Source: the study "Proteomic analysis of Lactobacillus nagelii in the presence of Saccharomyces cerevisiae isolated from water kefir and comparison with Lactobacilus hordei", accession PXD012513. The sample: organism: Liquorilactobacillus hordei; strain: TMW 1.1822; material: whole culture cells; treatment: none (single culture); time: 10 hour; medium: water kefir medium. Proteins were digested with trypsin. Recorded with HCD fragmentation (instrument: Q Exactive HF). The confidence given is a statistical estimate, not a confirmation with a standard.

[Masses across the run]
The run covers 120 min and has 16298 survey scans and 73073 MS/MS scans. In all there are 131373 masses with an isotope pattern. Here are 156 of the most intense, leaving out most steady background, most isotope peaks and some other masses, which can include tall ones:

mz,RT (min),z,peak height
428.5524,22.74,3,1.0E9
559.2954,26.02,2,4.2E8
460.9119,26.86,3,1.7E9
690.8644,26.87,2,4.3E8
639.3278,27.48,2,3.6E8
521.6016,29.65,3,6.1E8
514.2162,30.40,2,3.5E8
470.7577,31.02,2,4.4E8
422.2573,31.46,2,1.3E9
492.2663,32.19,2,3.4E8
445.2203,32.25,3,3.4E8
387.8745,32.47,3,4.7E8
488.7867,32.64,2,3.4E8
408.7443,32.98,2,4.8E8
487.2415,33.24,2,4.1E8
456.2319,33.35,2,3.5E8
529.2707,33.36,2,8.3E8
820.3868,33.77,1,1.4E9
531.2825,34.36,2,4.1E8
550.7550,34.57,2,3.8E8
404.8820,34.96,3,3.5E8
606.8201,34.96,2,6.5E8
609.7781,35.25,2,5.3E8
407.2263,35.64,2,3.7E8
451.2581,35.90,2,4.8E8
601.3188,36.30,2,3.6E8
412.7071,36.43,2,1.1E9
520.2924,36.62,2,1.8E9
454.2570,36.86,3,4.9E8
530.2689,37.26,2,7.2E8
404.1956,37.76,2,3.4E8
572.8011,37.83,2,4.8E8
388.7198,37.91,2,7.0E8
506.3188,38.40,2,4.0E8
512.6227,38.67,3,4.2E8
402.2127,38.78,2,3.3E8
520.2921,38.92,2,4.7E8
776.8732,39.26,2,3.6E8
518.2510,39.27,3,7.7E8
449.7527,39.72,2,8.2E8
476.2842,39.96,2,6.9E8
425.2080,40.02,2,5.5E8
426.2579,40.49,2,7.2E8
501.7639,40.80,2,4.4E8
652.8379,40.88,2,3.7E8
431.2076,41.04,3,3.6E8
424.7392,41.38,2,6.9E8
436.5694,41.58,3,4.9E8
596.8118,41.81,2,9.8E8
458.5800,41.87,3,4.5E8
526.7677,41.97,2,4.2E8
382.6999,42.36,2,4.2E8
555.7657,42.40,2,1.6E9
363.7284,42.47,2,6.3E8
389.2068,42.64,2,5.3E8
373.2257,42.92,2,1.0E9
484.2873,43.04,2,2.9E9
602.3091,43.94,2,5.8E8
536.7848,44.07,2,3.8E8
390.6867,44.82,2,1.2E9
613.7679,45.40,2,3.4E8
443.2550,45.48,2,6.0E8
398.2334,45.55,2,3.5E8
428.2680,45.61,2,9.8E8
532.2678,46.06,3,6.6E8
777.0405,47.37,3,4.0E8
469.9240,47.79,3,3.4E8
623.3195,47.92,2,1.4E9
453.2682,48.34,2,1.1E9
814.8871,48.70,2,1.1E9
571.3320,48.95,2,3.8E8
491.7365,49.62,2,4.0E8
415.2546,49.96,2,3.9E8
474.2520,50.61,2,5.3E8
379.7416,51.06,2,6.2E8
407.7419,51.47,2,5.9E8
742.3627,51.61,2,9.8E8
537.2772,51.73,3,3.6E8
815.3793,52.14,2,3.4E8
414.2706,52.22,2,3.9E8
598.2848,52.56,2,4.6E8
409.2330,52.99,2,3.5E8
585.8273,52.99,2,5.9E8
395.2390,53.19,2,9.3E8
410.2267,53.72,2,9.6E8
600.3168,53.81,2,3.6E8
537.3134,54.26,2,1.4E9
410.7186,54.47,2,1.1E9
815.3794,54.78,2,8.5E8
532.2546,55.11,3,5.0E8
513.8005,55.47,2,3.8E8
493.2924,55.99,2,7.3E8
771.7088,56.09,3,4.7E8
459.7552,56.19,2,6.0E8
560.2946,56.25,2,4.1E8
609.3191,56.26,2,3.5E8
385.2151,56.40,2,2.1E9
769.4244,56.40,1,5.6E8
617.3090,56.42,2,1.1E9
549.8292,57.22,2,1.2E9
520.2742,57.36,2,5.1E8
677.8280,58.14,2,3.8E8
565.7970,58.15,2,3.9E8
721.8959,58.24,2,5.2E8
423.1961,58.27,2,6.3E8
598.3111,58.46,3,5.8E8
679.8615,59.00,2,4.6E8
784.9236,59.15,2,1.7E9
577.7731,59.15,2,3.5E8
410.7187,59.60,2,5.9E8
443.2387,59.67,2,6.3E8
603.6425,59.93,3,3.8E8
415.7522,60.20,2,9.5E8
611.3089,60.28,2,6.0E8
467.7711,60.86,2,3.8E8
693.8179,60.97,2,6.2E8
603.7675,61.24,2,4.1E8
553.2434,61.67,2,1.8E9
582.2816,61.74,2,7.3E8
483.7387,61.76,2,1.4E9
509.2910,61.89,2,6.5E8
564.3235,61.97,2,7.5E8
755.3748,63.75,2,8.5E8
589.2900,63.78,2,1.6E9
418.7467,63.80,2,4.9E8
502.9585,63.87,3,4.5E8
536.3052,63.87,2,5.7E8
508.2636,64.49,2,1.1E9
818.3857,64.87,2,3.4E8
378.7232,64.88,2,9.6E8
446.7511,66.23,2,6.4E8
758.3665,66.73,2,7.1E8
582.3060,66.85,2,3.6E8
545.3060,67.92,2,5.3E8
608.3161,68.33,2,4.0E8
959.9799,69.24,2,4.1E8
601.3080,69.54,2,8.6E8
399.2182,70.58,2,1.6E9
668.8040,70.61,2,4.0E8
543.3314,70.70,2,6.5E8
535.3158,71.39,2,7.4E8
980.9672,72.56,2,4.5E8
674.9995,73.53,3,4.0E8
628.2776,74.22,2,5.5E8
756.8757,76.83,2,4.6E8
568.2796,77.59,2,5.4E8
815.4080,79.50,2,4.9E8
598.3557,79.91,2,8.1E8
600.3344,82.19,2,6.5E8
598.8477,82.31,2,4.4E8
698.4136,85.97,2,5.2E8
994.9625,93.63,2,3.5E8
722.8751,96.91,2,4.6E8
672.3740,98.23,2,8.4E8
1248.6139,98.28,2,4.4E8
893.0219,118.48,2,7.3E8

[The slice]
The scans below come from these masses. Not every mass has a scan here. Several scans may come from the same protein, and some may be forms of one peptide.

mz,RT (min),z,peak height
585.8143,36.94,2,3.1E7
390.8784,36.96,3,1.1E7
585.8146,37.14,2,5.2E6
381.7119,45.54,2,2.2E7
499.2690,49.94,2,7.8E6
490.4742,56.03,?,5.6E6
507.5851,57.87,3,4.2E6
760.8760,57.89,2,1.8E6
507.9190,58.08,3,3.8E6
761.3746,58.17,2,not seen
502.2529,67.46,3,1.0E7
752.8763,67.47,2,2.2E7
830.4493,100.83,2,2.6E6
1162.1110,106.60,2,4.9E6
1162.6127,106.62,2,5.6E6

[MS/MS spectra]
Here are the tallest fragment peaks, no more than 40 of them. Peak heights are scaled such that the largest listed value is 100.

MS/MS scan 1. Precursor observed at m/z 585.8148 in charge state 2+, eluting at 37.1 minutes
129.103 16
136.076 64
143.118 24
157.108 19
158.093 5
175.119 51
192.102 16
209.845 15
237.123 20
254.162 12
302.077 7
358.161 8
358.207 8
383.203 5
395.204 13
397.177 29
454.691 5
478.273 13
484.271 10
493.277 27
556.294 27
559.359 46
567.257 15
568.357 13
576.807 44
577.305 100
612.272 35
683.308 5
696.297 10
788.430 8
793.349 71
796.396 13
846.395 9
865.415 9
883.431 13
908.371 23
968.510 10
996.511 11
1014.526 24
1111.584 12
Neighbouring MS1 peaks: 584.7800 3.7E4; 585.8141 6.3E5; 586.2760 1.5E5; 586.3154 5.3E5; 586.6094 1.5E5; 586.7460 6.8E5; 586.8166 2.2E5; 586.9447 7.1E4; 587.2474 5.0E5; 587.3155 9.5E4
Peptide: RPENDAISIR, probability 0.99
Marked peaks:
| m/z | ion |
|---|---|
| 175.119 | y1 +R |
| 559.359 | y5 |
| 788.430 | y7 +ND |
| 1014.526 | y9 +PE |
| 254.162 | b2 +RP |
| 383.203 | b3 +E |
| 612.272 | b5 +ND |
| 683.308 | b6 +A |
| 796.396 | b7 +I |
| 883.431 | b8 +S |
| 996.511 | b9 +I |
| 157.108 | y1-H2O |
| 158.093 | y1-NH3 |
| 358.207 | y3-NH3 |
| 865.415 | b8-H2O |
| 576.807 | prec-H2O^2+ |
| 577.305 | prec-NH3^2+ |
Looks chimeric with: YTDPEGDYGR/2 at m/z 586.75, with y3 395.204, y5 567.257, y6 696.297, y7 793.349, y8 908.371

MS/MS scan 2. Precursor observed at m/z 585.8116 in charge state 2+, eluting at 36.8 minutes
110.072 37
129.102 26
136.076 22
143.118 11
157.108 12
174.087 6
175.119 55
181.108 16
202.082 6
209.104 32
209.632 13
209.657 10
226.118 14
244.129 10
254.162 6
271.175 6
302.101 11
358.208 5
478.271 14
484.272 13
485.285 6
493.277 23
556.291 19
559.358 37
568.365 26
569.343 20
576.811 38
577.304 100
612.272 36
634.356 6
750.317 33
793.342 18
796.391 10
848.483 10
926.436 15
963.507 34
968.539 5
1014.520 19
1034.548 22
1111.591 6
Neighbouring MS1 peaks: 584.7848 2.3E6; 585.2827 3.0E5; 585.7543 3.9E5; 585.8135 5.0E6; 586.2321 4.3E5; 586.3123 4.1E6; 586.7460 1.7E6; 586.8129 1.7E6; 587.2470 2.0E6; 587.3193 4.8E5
The same precursor as scan 1 and at about the same time. Recurring here: that scan's b2, b5, b7, y1, y5 and y9.
Peptide: RPENDAISIR, probability 0.90
Marked peaks:
| m/z | ion |
|---|---|
| 175.119 | y1 +R |
| 559.358 | y5 |
| 1014.520 | y9 |
| 254.162 | b2 +RP |
| 612.272 | b5 +END |
| 796.391 | b7 +AI |
| 157.108 | y1-H2O |
| 271.175 | y2-NH3 |
| 358.208 | y3-NH3 |
| 576.811 | prec-H2O^2+ |
| 577.304 | prec-NH3^2+ |

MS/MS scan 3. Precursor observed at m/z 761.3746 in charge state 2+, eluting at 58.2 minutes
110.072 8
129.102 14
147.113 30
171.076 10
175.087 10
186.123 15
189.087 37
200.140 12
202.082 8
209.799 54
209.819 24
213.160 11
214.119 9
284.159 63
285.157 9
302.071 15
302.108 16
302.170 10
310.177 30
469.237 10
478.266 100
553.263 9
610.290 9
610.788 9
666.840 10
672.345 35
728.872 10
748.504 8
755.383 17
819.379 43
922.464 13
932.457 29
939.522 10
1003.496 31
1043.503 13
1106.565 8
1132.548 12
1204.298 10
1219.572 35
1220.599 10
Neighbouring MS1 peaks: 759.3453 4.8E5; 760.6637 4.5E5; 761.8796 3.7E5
Peptide: STLSEAIM[Oxidation]GHPAYK selected as M+1, probability 0.99
Marked peaks:
| m/z | ion |
|---|---|
| 147.113 | y1 +K |
| 310.177 | y2 +Y |
| 478.266 | y4 +PA |
| 672.345 | y6 +GH |
| 819.379 | y7 +M[Oxidation] |
| 932.457 | y8 +I |
| 1003.496 | y9 +A |
| 1132.548 | y10 +E |
| 1219.572 | y11 +S |
| 610.290 | y11^2+ |
| 666.840 | y12^2+ +L |
| 189.087 | b2 +ST |
| 302.170 | b3 +L |
| 129.102 | y1-H2O |
| 755.383 | y7-CH4SO |
| 171.076 | b2-H2O |
| 284.159 | b3-H2O |
| 728.872 | prec-CH4SO^2+ |
| 110.072 | immonium H |
| 610.788 | y11^2+ M+1 |

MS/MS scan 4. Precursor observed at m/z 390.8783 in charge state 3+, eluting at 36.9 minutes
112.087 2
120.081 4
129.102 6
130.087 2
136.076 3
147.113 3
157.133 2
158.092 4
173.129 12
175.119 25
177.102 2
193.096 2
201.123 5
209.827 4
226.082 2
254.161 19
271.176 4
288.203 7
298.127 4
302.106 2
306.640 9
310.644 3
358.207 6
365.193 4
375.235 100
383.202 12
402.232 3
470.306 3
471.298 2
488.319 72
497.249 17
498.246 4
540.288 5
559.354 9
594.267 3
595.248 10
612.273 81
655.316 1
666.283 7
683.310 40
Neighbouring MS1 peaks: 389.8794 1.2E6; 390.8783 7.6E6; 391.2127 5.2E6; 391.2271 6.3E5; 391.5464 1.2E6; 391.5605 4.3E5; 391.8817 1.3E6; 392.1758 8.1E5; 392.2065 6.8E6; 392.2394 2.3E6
Same neutral mass as scan 1, at another charge and at about the same time. Shared peaks include scan 1's b2, b3, b5, b6, y1 and y5.
Peptide: RPENDAISIR, probability 0.99
Marked peaks:
| m/z | ion |
|---|---|
| 175.119 | y1 +R |
| 288.203 | y2 +I |
| 375.235 | y3 +S |
| 488.319 | y4 +I |
| 559.354 | y5 +A |
| 254.161 | b2 +RP |
| 383.202 | b3 +E |
| 497.249 | b4 +N |
| 612.273 | b5 +D |
| 306.640 | b5^2+ |
| 683.310 | b6 +A |
| 158.092 | y1-NH3 |
| 271.176 | y2-NH3 |
| 358.207 | y3-NH3 |
| 470.306 | y4-H2O |
| 365.193 | b3-H2O |
| 594.267 | b5-H2O |
| 595.248 | b5-NH3 |
| 298.127 | b5-NH3^2+ |
| 666.283 | b6-NH3 |
| 655.316 | a6 |
| 173.129 | IS-CO internal |
| 201.123 | IS internal |
| 112.087 | immonium R-NH3 |

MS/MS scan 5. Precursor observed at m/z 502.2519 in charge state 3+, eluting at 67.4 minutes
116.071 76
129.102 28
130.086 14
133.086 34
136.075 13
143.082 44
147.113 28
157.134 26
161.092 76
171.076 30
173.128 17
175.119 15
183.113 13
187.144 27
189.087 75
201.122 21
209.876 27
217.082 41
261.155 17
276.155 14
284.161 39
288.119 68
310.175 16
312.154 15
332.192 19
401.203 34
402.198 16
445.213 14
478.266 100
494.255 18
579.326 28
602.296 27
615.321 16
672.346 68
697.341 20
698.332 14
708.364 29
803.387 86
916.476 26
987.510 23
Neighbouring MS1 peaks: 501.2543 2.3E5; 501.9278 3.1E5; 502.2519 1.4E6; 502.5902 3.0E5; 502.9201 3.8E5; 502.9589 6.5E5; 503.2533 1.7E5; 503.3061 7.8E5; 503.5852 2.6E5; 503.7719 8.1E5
Peptide: STLSEAIMGHPAYK, probability 0.99
Marked peaks:
| m/z | ion |
|---|---|
| 147.113 | y1 +K |
| 310.175 | y2 +Y |
| 478.266 | y4 +PA |
| 615.321 | y5 +H |
| 672.346 | y6 +G |
| 803.387 | y7 +M |
| 402.198 | y7^2+ |
| 916.476 | y8 +I |
| 987.510 | y9 +A |
| 494.255 | y9^2+ |
| 602.296 | y11^2+ +SE |
| 189.087 | b2 +ST |
| 129.102 | y1-H2O |
| 130.086 | y1-NH3 |
| 171.076 | b2-H2O |
| 284.161 | b3-H2O |
| 161.092 | a2 |
| 173.128 | LS-CO internal |
| 183.113 | LS-H2O internal |
| 201.122 | LS internal |
| 217.082 | SE internal |
| 288.119 | SEA internal |
| 401.203 | LSEA internal |
| 445.213 | EAIM internal |
| 136.075 | immonium Y |

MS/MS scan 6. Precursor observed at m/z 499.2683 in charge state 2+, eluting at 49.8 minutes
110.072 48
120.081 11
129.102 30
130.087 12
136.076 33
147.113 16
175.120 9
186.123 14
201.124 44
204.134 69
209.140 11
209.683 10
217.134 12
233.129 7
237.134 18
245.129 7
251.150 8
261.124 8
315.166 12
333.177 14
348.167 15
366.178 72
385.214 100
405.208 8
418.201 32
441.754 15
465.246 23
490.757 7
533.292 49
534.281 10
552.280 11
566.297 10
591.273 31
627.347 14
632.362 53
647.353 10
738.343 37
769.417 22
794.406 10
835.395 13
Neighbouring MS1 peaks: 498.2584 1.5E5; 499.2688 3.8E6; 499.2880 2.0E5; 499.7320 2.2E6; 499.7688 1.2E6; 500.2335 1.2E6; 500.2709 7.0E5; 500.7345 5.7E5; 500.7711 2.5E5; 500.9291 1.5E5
Peptide: DLHVSIEGK, probability 0.99
Marked peaks:
| m/z | ion |
|---|---|
| 147.113 | y1 +K |
| 204.134 | y2 +G |
| 333.177 | y3 +E |
| 533.292 | y5 +SI |
| 632.362 | y6 +V |
| 769.417 | y7 +H |
| 385.214 | y7^2+ |
| 441.754 | y8^2+ +L |
| 366.178 | b3 +DLH |
| 465.246 | b4 +V |
| 233.129 | b4^2+ |
| 552.280 | b5 +S |
| 794.406 | b7 +IE |
| 129.102 | y1-H2O |
| 130.087 | y1-NH3 |
| 186.123 | y2-H2O |
| 315.166 | y3-H2O |
| 348.167 | b3-H2O |
| 647.353 | b6-H2O |
| 201.124 | a2 |
| 490.757 | prec-NH3^2+ |
| 209.140 | HV-CO internal |
| 237.134 | HV internal |
| 251.150 | LH internal |
| 110.072 | immonium H |
Looks chimeric with: YPFADETR/2 at m/z 499.73, with y1 175.120, b2 261.124, y3 405.208, y5 591.273, y6 738.343, y7 835.395

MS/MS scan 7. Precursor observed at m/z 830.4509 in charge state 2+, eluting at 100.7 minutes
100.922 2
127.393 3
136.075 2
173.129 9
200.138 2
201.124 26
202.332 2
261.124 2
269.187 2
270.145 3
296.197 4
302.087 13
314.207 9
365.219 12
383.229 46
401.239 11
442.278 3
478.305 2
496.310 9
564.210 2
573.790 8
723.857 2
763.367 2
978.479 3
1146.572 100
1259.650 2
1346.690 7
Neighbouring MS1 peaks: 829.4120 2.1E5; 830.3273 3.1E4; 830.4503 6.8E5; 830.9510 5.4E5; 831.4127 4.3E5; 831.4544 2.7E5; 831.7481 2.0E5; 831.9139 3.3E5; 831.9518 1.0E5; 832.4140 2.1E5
Peptide: SLISIPAGMANYPLGR, probability 0.90
Marked peaks:
| m/z | ion |
|---|---|
| 442.278 | y4 |
| 978.479 | y9 |
| 1146.572 | y11 +PA |
| 573.790 | y11^2+ |
| 1259.650 | y12 +I |
| 1346.690 | y13 +S |
| 201.124 | b2 +SL |
| 314.207 | b3 +I |
| 401.239 | b4 +S |
| 296.197 | b3-H2O |
| 383.229 | b4-H2O |
| 496.310 | b5-H2O |
| 173.129 | a2 |
| 261.124 | YP internal |
| 136.075 | immonium Y |

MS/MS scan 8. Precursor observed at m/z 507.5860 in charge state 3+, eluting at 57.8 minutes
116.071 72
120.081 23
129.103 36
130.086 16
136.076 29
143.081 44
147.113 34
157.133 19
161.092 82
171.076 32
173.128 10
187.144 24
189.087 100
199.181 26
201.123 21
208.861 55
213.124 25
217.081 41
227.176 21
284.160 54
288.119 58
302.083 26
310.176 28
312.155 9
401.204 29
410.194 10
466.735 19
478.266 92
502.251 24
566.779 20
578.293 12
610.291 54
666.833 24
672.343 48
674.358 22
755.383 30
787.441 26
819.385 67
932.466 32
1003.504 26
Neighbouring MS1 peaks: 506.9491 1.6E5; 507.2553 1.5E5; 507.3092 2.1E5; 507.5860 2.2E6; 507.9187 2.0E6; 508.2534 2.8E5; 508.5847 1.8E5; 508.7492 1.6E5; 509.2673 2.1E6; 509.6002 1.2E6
Relative to scan 5, this peptide measures about 16.00 Da heavier. Shared peaks include that scan's b2, y1, y2, y4 and y6. Shifted by that mass, divided by the ion's charge: that scan's y7 to 819.385, y7^2+ to 410.194, y8 to 932.466, y9 to 1003.504, y9^2+ to 502.251.
Peptide: STLSEAIM[Oxidation]GHPAYK, probability 0.99
Marked peaks:
| m/z | ion |
|---|---|
| 147.113 | y1 +K |
| 310.176 | y2 +Y |
| 478.266 | y4 +PA |
| 672.343 | y6 +GH |
| 819.385 | y7 +M[Oxidation] |
| 410.194 | y7^2+ |
| 932.466 | y8 +I |
| 466.735 | y8^2+ |
| 1003.504 | y9 +A |
| 502.251 | y9^2+ |
| 566.779 | y10^2+ +E |
| 610.291 | y11^2+ +S |
| 666.833 | y12^2+ +L |
| 189.087 | b2 +ST |
| 129.103 | y1-H2O |
| 130.086 | y1-NH3 |
| 755.383 | y7-CH4SO |
| 578.293 | y11-CH4SO^2+ |
| 171.076 | b2-H2O |
| 284.160 | b3-H2O |
| 161.092 | a2 |
| 173.128 | LS-CO internal |
| 201.123 | LS internal |
| 217.081 | SE internal |
| 288.119 | SEA internal |
| 401.204 | LSEA internal |
| 136.076 | immonium Y |

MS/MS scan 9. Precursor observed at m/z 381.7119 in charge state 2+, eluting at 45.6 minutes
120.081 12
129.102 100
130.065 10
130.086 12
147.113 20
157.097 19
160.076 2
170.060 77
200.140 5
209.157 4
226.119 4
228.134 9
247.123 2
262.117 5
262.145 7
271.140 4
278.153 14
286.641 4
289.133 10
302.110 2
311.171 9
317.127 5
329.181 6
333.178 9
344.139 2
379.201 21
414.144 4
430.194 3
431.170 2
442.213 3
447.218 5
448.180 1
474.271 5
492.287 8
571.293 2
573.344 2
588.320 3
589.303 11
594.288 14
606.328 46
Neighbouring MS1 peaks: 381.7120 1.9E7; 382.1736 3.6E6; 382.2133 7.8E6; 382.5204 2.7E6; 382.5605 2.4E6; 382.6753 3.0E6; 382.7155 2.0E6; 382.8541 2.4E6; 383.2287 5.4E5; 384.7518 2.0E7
Peptide: GVNLTMK, probability 0.99
Marked peaks:
| m/z | ion |
|---|---|
| 147.113 | y1 +K |
| 278.153 | y2 +M |
| 379.201 | y3 +T |
| 492.287 | y4 +L |
| 606.328 | y5 +N |
| 157.097 | b2 +GV |
| 271.140 | b3 +N |
| 130.086 | y1-NH3 |
| 474.271 | y4-H2O |
| 588.320 | y5-H2O |
| 589.303 | y5-NH3 |
| 129.102 | a2 |
| 200.140 | NL-CO internal |
| 228.134 | NL internal |
| 311.171 | NLT-H2O internal |
| 329.181 | NLT internal |

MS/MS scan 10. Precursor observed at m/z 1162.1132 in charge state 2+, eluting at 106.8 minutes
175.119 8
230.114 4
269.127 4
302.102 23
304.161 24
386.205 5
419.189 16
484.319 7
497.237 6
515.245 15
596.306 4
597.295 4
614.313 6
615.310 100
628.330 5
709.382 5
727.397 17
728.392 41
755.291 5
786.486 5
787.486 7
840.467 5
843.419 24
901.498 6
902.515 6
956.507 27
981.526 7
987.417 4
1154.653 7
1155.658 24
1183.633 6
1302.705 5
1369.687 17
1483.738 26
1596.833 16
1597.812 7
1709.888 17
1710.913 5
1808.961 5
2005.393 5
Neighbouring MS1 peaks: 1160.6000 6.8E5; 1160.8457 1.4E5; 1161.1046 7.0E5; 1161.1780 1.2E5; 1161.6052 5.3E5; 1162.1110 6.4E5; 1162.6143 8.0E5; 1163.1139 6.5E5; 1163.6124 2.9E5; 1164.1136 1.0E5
Peptide: VTQGEVLLNGENILDLPVDER, probability 0.99
Marked peaks:
| m/z | ion |
|---|---|
| 175.119 | y1 +R |
| 304.161 | y2 +E |
| 419.189 | y3 +D |
| 615.310 | y5 +PV |
| 728.392 | y6 +L |
| 843.419 | y7 +D |
| 956.507 | y8 +L |
| 1183.633 | y10 +NI |
| 1369.687 | y12 +GE |
| 1483.738 | y13 +N |
| 1596.833 | y14 +L |
| 1709.888 | y15 +L |
| 1808.961 | y16 +V |
| 386.205 | b4 |
| 515.245 | b5 +E |
| 614.313 | b6 +V |
| 727.397 | b7 +L |
| 497.237 | b5-H2O |
| 596.306 | b6-H2O |
| 597.295 | b6-NH3 |
| 709.382 | b7-H2O |
| 230.114 | TQ internal |

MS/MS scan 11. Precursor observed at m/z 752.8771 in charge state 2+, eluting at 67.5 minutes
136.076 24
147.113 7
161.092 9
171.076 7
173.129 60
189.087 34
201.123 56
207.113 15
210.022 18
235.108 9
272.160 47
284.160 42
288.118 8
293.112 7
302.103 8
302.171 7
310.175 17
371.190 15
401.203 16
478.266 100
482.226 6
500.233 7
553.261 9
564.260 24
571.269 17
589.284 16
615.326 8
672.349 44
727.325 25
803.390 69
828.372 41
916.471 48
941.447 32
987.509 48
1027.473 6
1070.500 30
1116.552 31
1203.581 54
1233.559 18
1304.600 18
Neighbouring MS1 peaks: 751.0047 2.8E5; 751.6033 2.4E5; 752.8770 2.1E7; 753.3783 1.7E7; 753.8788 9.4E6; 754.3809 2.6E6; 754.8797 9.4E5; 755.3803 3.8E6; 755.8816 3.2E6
The same neutral mass as scan 5, in a different charge state and at about the same time. Shared peaks include scan 5's y1, y2, y4, y5, y6, y7, y8 and y9.
Peptide: STLSEAIMGHPAYK, probability 0.99
Marked peaks:
| m/z | ion |
|---|---|
| 147.113 | y1 +K |
| 310.175 | y2 +Y |
| 478.266 | y4 +PA |
| 615.326 | y5 +H |
| 672.349 | y6 +G |
| 803.390 | y7 +M |
| 916.471 | y8 +I |
| 987.509 | y9 +A |
| 1116.552 | y10 +E |
| 1203.581 | y11 +S |
| 189.087 | b2 +ST |
| 302.171 | b3 +L |
| 589.284 | b6 +SEA |
| 171.076 | b2-H2O |
| 284.160 | b3-H2O |
| 371.190 | b4-H2O |
| 500.233 | b5-H2O |
| 571.269 | b6-H2O |
| 161.092 | a2 |
| 207.113 | AY-CO internal |
| 235.108 | AY internal |
| 288.118 | SEA internal |
| 401.203 | LSEA internal |
| 136.076 | immonium Y |
Looks chimeric with: SLAYELTYSDNTK/2 at m/z 752.86, with b2 201.123, b3 272.160, y5 564.260, y6 727.325, y7 828.372, y9 1070.500, y10 1233.559, y11 1304.600

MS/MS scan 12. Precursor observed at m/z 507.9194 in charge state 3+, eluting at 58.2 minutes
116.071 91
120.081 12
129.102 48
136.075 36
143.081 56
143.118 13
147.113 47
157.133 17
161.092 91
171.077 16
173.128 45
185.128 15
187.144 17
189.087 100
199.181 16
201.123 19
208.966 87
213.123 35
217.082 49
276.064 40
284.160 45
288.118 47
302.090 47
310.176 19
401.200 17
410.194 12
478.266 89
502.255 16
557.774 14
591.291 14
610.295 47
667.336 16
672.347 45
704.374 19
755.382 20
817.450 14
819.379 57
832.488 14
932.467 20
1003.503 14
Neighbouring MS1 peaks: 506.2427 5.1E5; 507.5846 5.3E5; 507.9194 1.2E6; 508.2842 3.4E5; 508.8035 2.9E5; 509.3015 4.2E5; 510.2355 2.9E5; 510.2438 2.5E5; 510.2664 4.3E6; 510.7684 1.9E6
Peptide: STLSEAIM[Oxidation]GHPAYK selected as M+1, probability 0.99
Marked peaks:
| m/z | ion |
|---|---|
| 147.113 | y1 +K |
| 310.176 | y2 +Y |
| 478.266 | y4 +PA |
| 672.347 | y6 +GH |
| 819.379 | y7 +M[Oxidation] |
| 410.194 | y7^2+ |
| 932.467 | y8 +I |
| 1003.503 | y9 +A |
| 502.255 | y9^2+ |
| 610.295 | y11^2+ +SE |
| 189.087 | b2 +ST |
| 129.102 | y1-H2O |
| 755.382 | y7-CH4SO |
| 557.774 | y10-H2O^2+ |
| 171.077 | b2-H2O |
| 284.160 | b3-H2O |
| 161.092 | a2 |
| 157.133 | AI-CO internal |
| 173.128 | LS-CO internal |
| 185.128 | AI internal |
| 201.123 | LS internal |
| 217.082 | SE internal |
| 288.118 | SEA internal |
| 401.200 | LSEA internal |
| 136.075 | immonium Y |

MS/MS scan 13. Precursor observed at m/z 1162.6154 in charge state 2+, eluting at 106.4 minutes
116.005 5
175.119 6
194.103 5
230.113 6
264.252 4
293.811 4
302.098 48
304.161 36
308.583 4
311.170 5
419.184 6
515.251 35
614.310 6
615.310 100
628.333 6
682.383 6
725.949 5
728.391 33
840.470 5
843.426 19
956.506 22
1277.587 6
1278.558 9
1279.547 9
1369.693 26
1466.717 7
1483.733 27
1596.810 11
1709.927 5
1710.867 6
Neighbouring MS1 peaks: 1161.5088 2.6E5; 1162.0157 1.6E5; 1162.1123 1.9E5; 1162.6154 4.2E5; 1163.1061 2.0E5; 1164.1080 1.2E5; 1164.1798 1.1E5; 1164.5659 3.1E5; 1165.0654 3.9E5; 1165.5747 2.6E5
Peptide: VTQGEVLLNGENILDLPVDER selected as M+1, probability 0.99
Marked peaks:
| m/z | ion |
|---|---|
| 175.119 | y1 +R |
| 304.161 | y2 +E |
| 419.184 | y3 +D |
| 615.310 | y5 +PV |
| 728.391 | y6 +L |
| 843.426 | y7 +D |
| 956.506 | y8 +L |
| 1369.693 | y12 |
| 1483.733 | y13 +N |
| 1596.810 | y14 +L |
| 1709.927 | y15 +L |
| 515.251 | b5 |
| 614.310 | b6 +V |
| 840.470 | b8 +LL |
| 1466.717 | y13-NH3 |
| 311.170 | b3-H2O |
| 230.113 | TQ internal |

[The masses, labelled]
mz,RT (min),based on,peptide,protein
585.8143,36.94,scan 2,RPENDAISIR,Fe-S cluster assembly ATPase SufC (A0A3Q8CXP5)
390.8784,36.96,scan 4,RPENDAISIR,Fe-S cluster assembly ATPase SufC (A0A3Q8CXP5)
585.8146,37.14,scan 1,RPENDAISIR,Fe-S cluster assembly ATPase SufC (A0A3Q8CXP5)
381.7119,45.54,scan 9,GVNLTMK,Fe-S cluster assembly ATPase SufC (A0A3Q8CXP5)
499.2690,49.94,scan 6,DLHVSIEGK,Fe-S cluster assembly ATPase SufC (A0A3Q8CXP5)
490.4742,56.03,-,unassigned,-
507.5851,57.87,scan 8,STLSEAIM[Oxidation]GHPAYK,Fe-S cluster assembly ATPase SufC (A0A3Q8CXP5)
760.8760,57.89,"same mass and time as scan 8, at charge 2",STLSEAIM[Oxidation]GHPAYK,Fe-S cluster assembly ATPase SufC (A0A3Q8CXP5)
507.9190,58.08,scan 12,STLSEAIM[Oxidation]GHPAYK selected as M+1,Fe-S cluster assembly ATPase SufC (A0A3Q8CXP5)
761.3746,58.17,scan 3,STLSEAIM[Oxidation]GHPAYK selected as M+1,Fe-S cluster assembly ATPase SufC (A0A3Q8CXP5)
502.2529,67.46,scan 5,STLSEAIMGHPAYK,Fe-S cluster assembly ATPase SufC (A0A3Q8CXP5)
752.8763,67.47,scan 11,STLSEAIMGHPAYK,Fe-S cluster assembly ATPase SufC (A0A3Q8CXP5)
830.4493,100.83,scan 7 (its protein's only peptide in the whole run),SLISIPAGMANYPLGR,Alkaline phosphatase (A0A3Q8CD05) (rests on one peptide)
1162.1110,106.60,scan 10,VTQGEVLLNGENILDLPVDER,Fe-S cluster assembly ATPase SufC (A0A3Q8CXP5)
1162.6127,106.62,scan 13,VTQGEVLLNGENILDLPVDER selected as M+1,Fe-S cluster assembly ATPase SufC (A0A3Q8CXP5)

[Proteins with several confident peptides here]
- Scans 1, 2, 3, 4, 5, 6, 8, 9, 10, 11, 12 and 13: 5 peptides of Fe-S cluster assembly ATPase SufC (BSQ49_06985, A0A3Q8CXP5, Liquorilactobacillus hordei). These scans cover residues 8-16, 21-27, 43-77 and 109-118 of its 259 residues.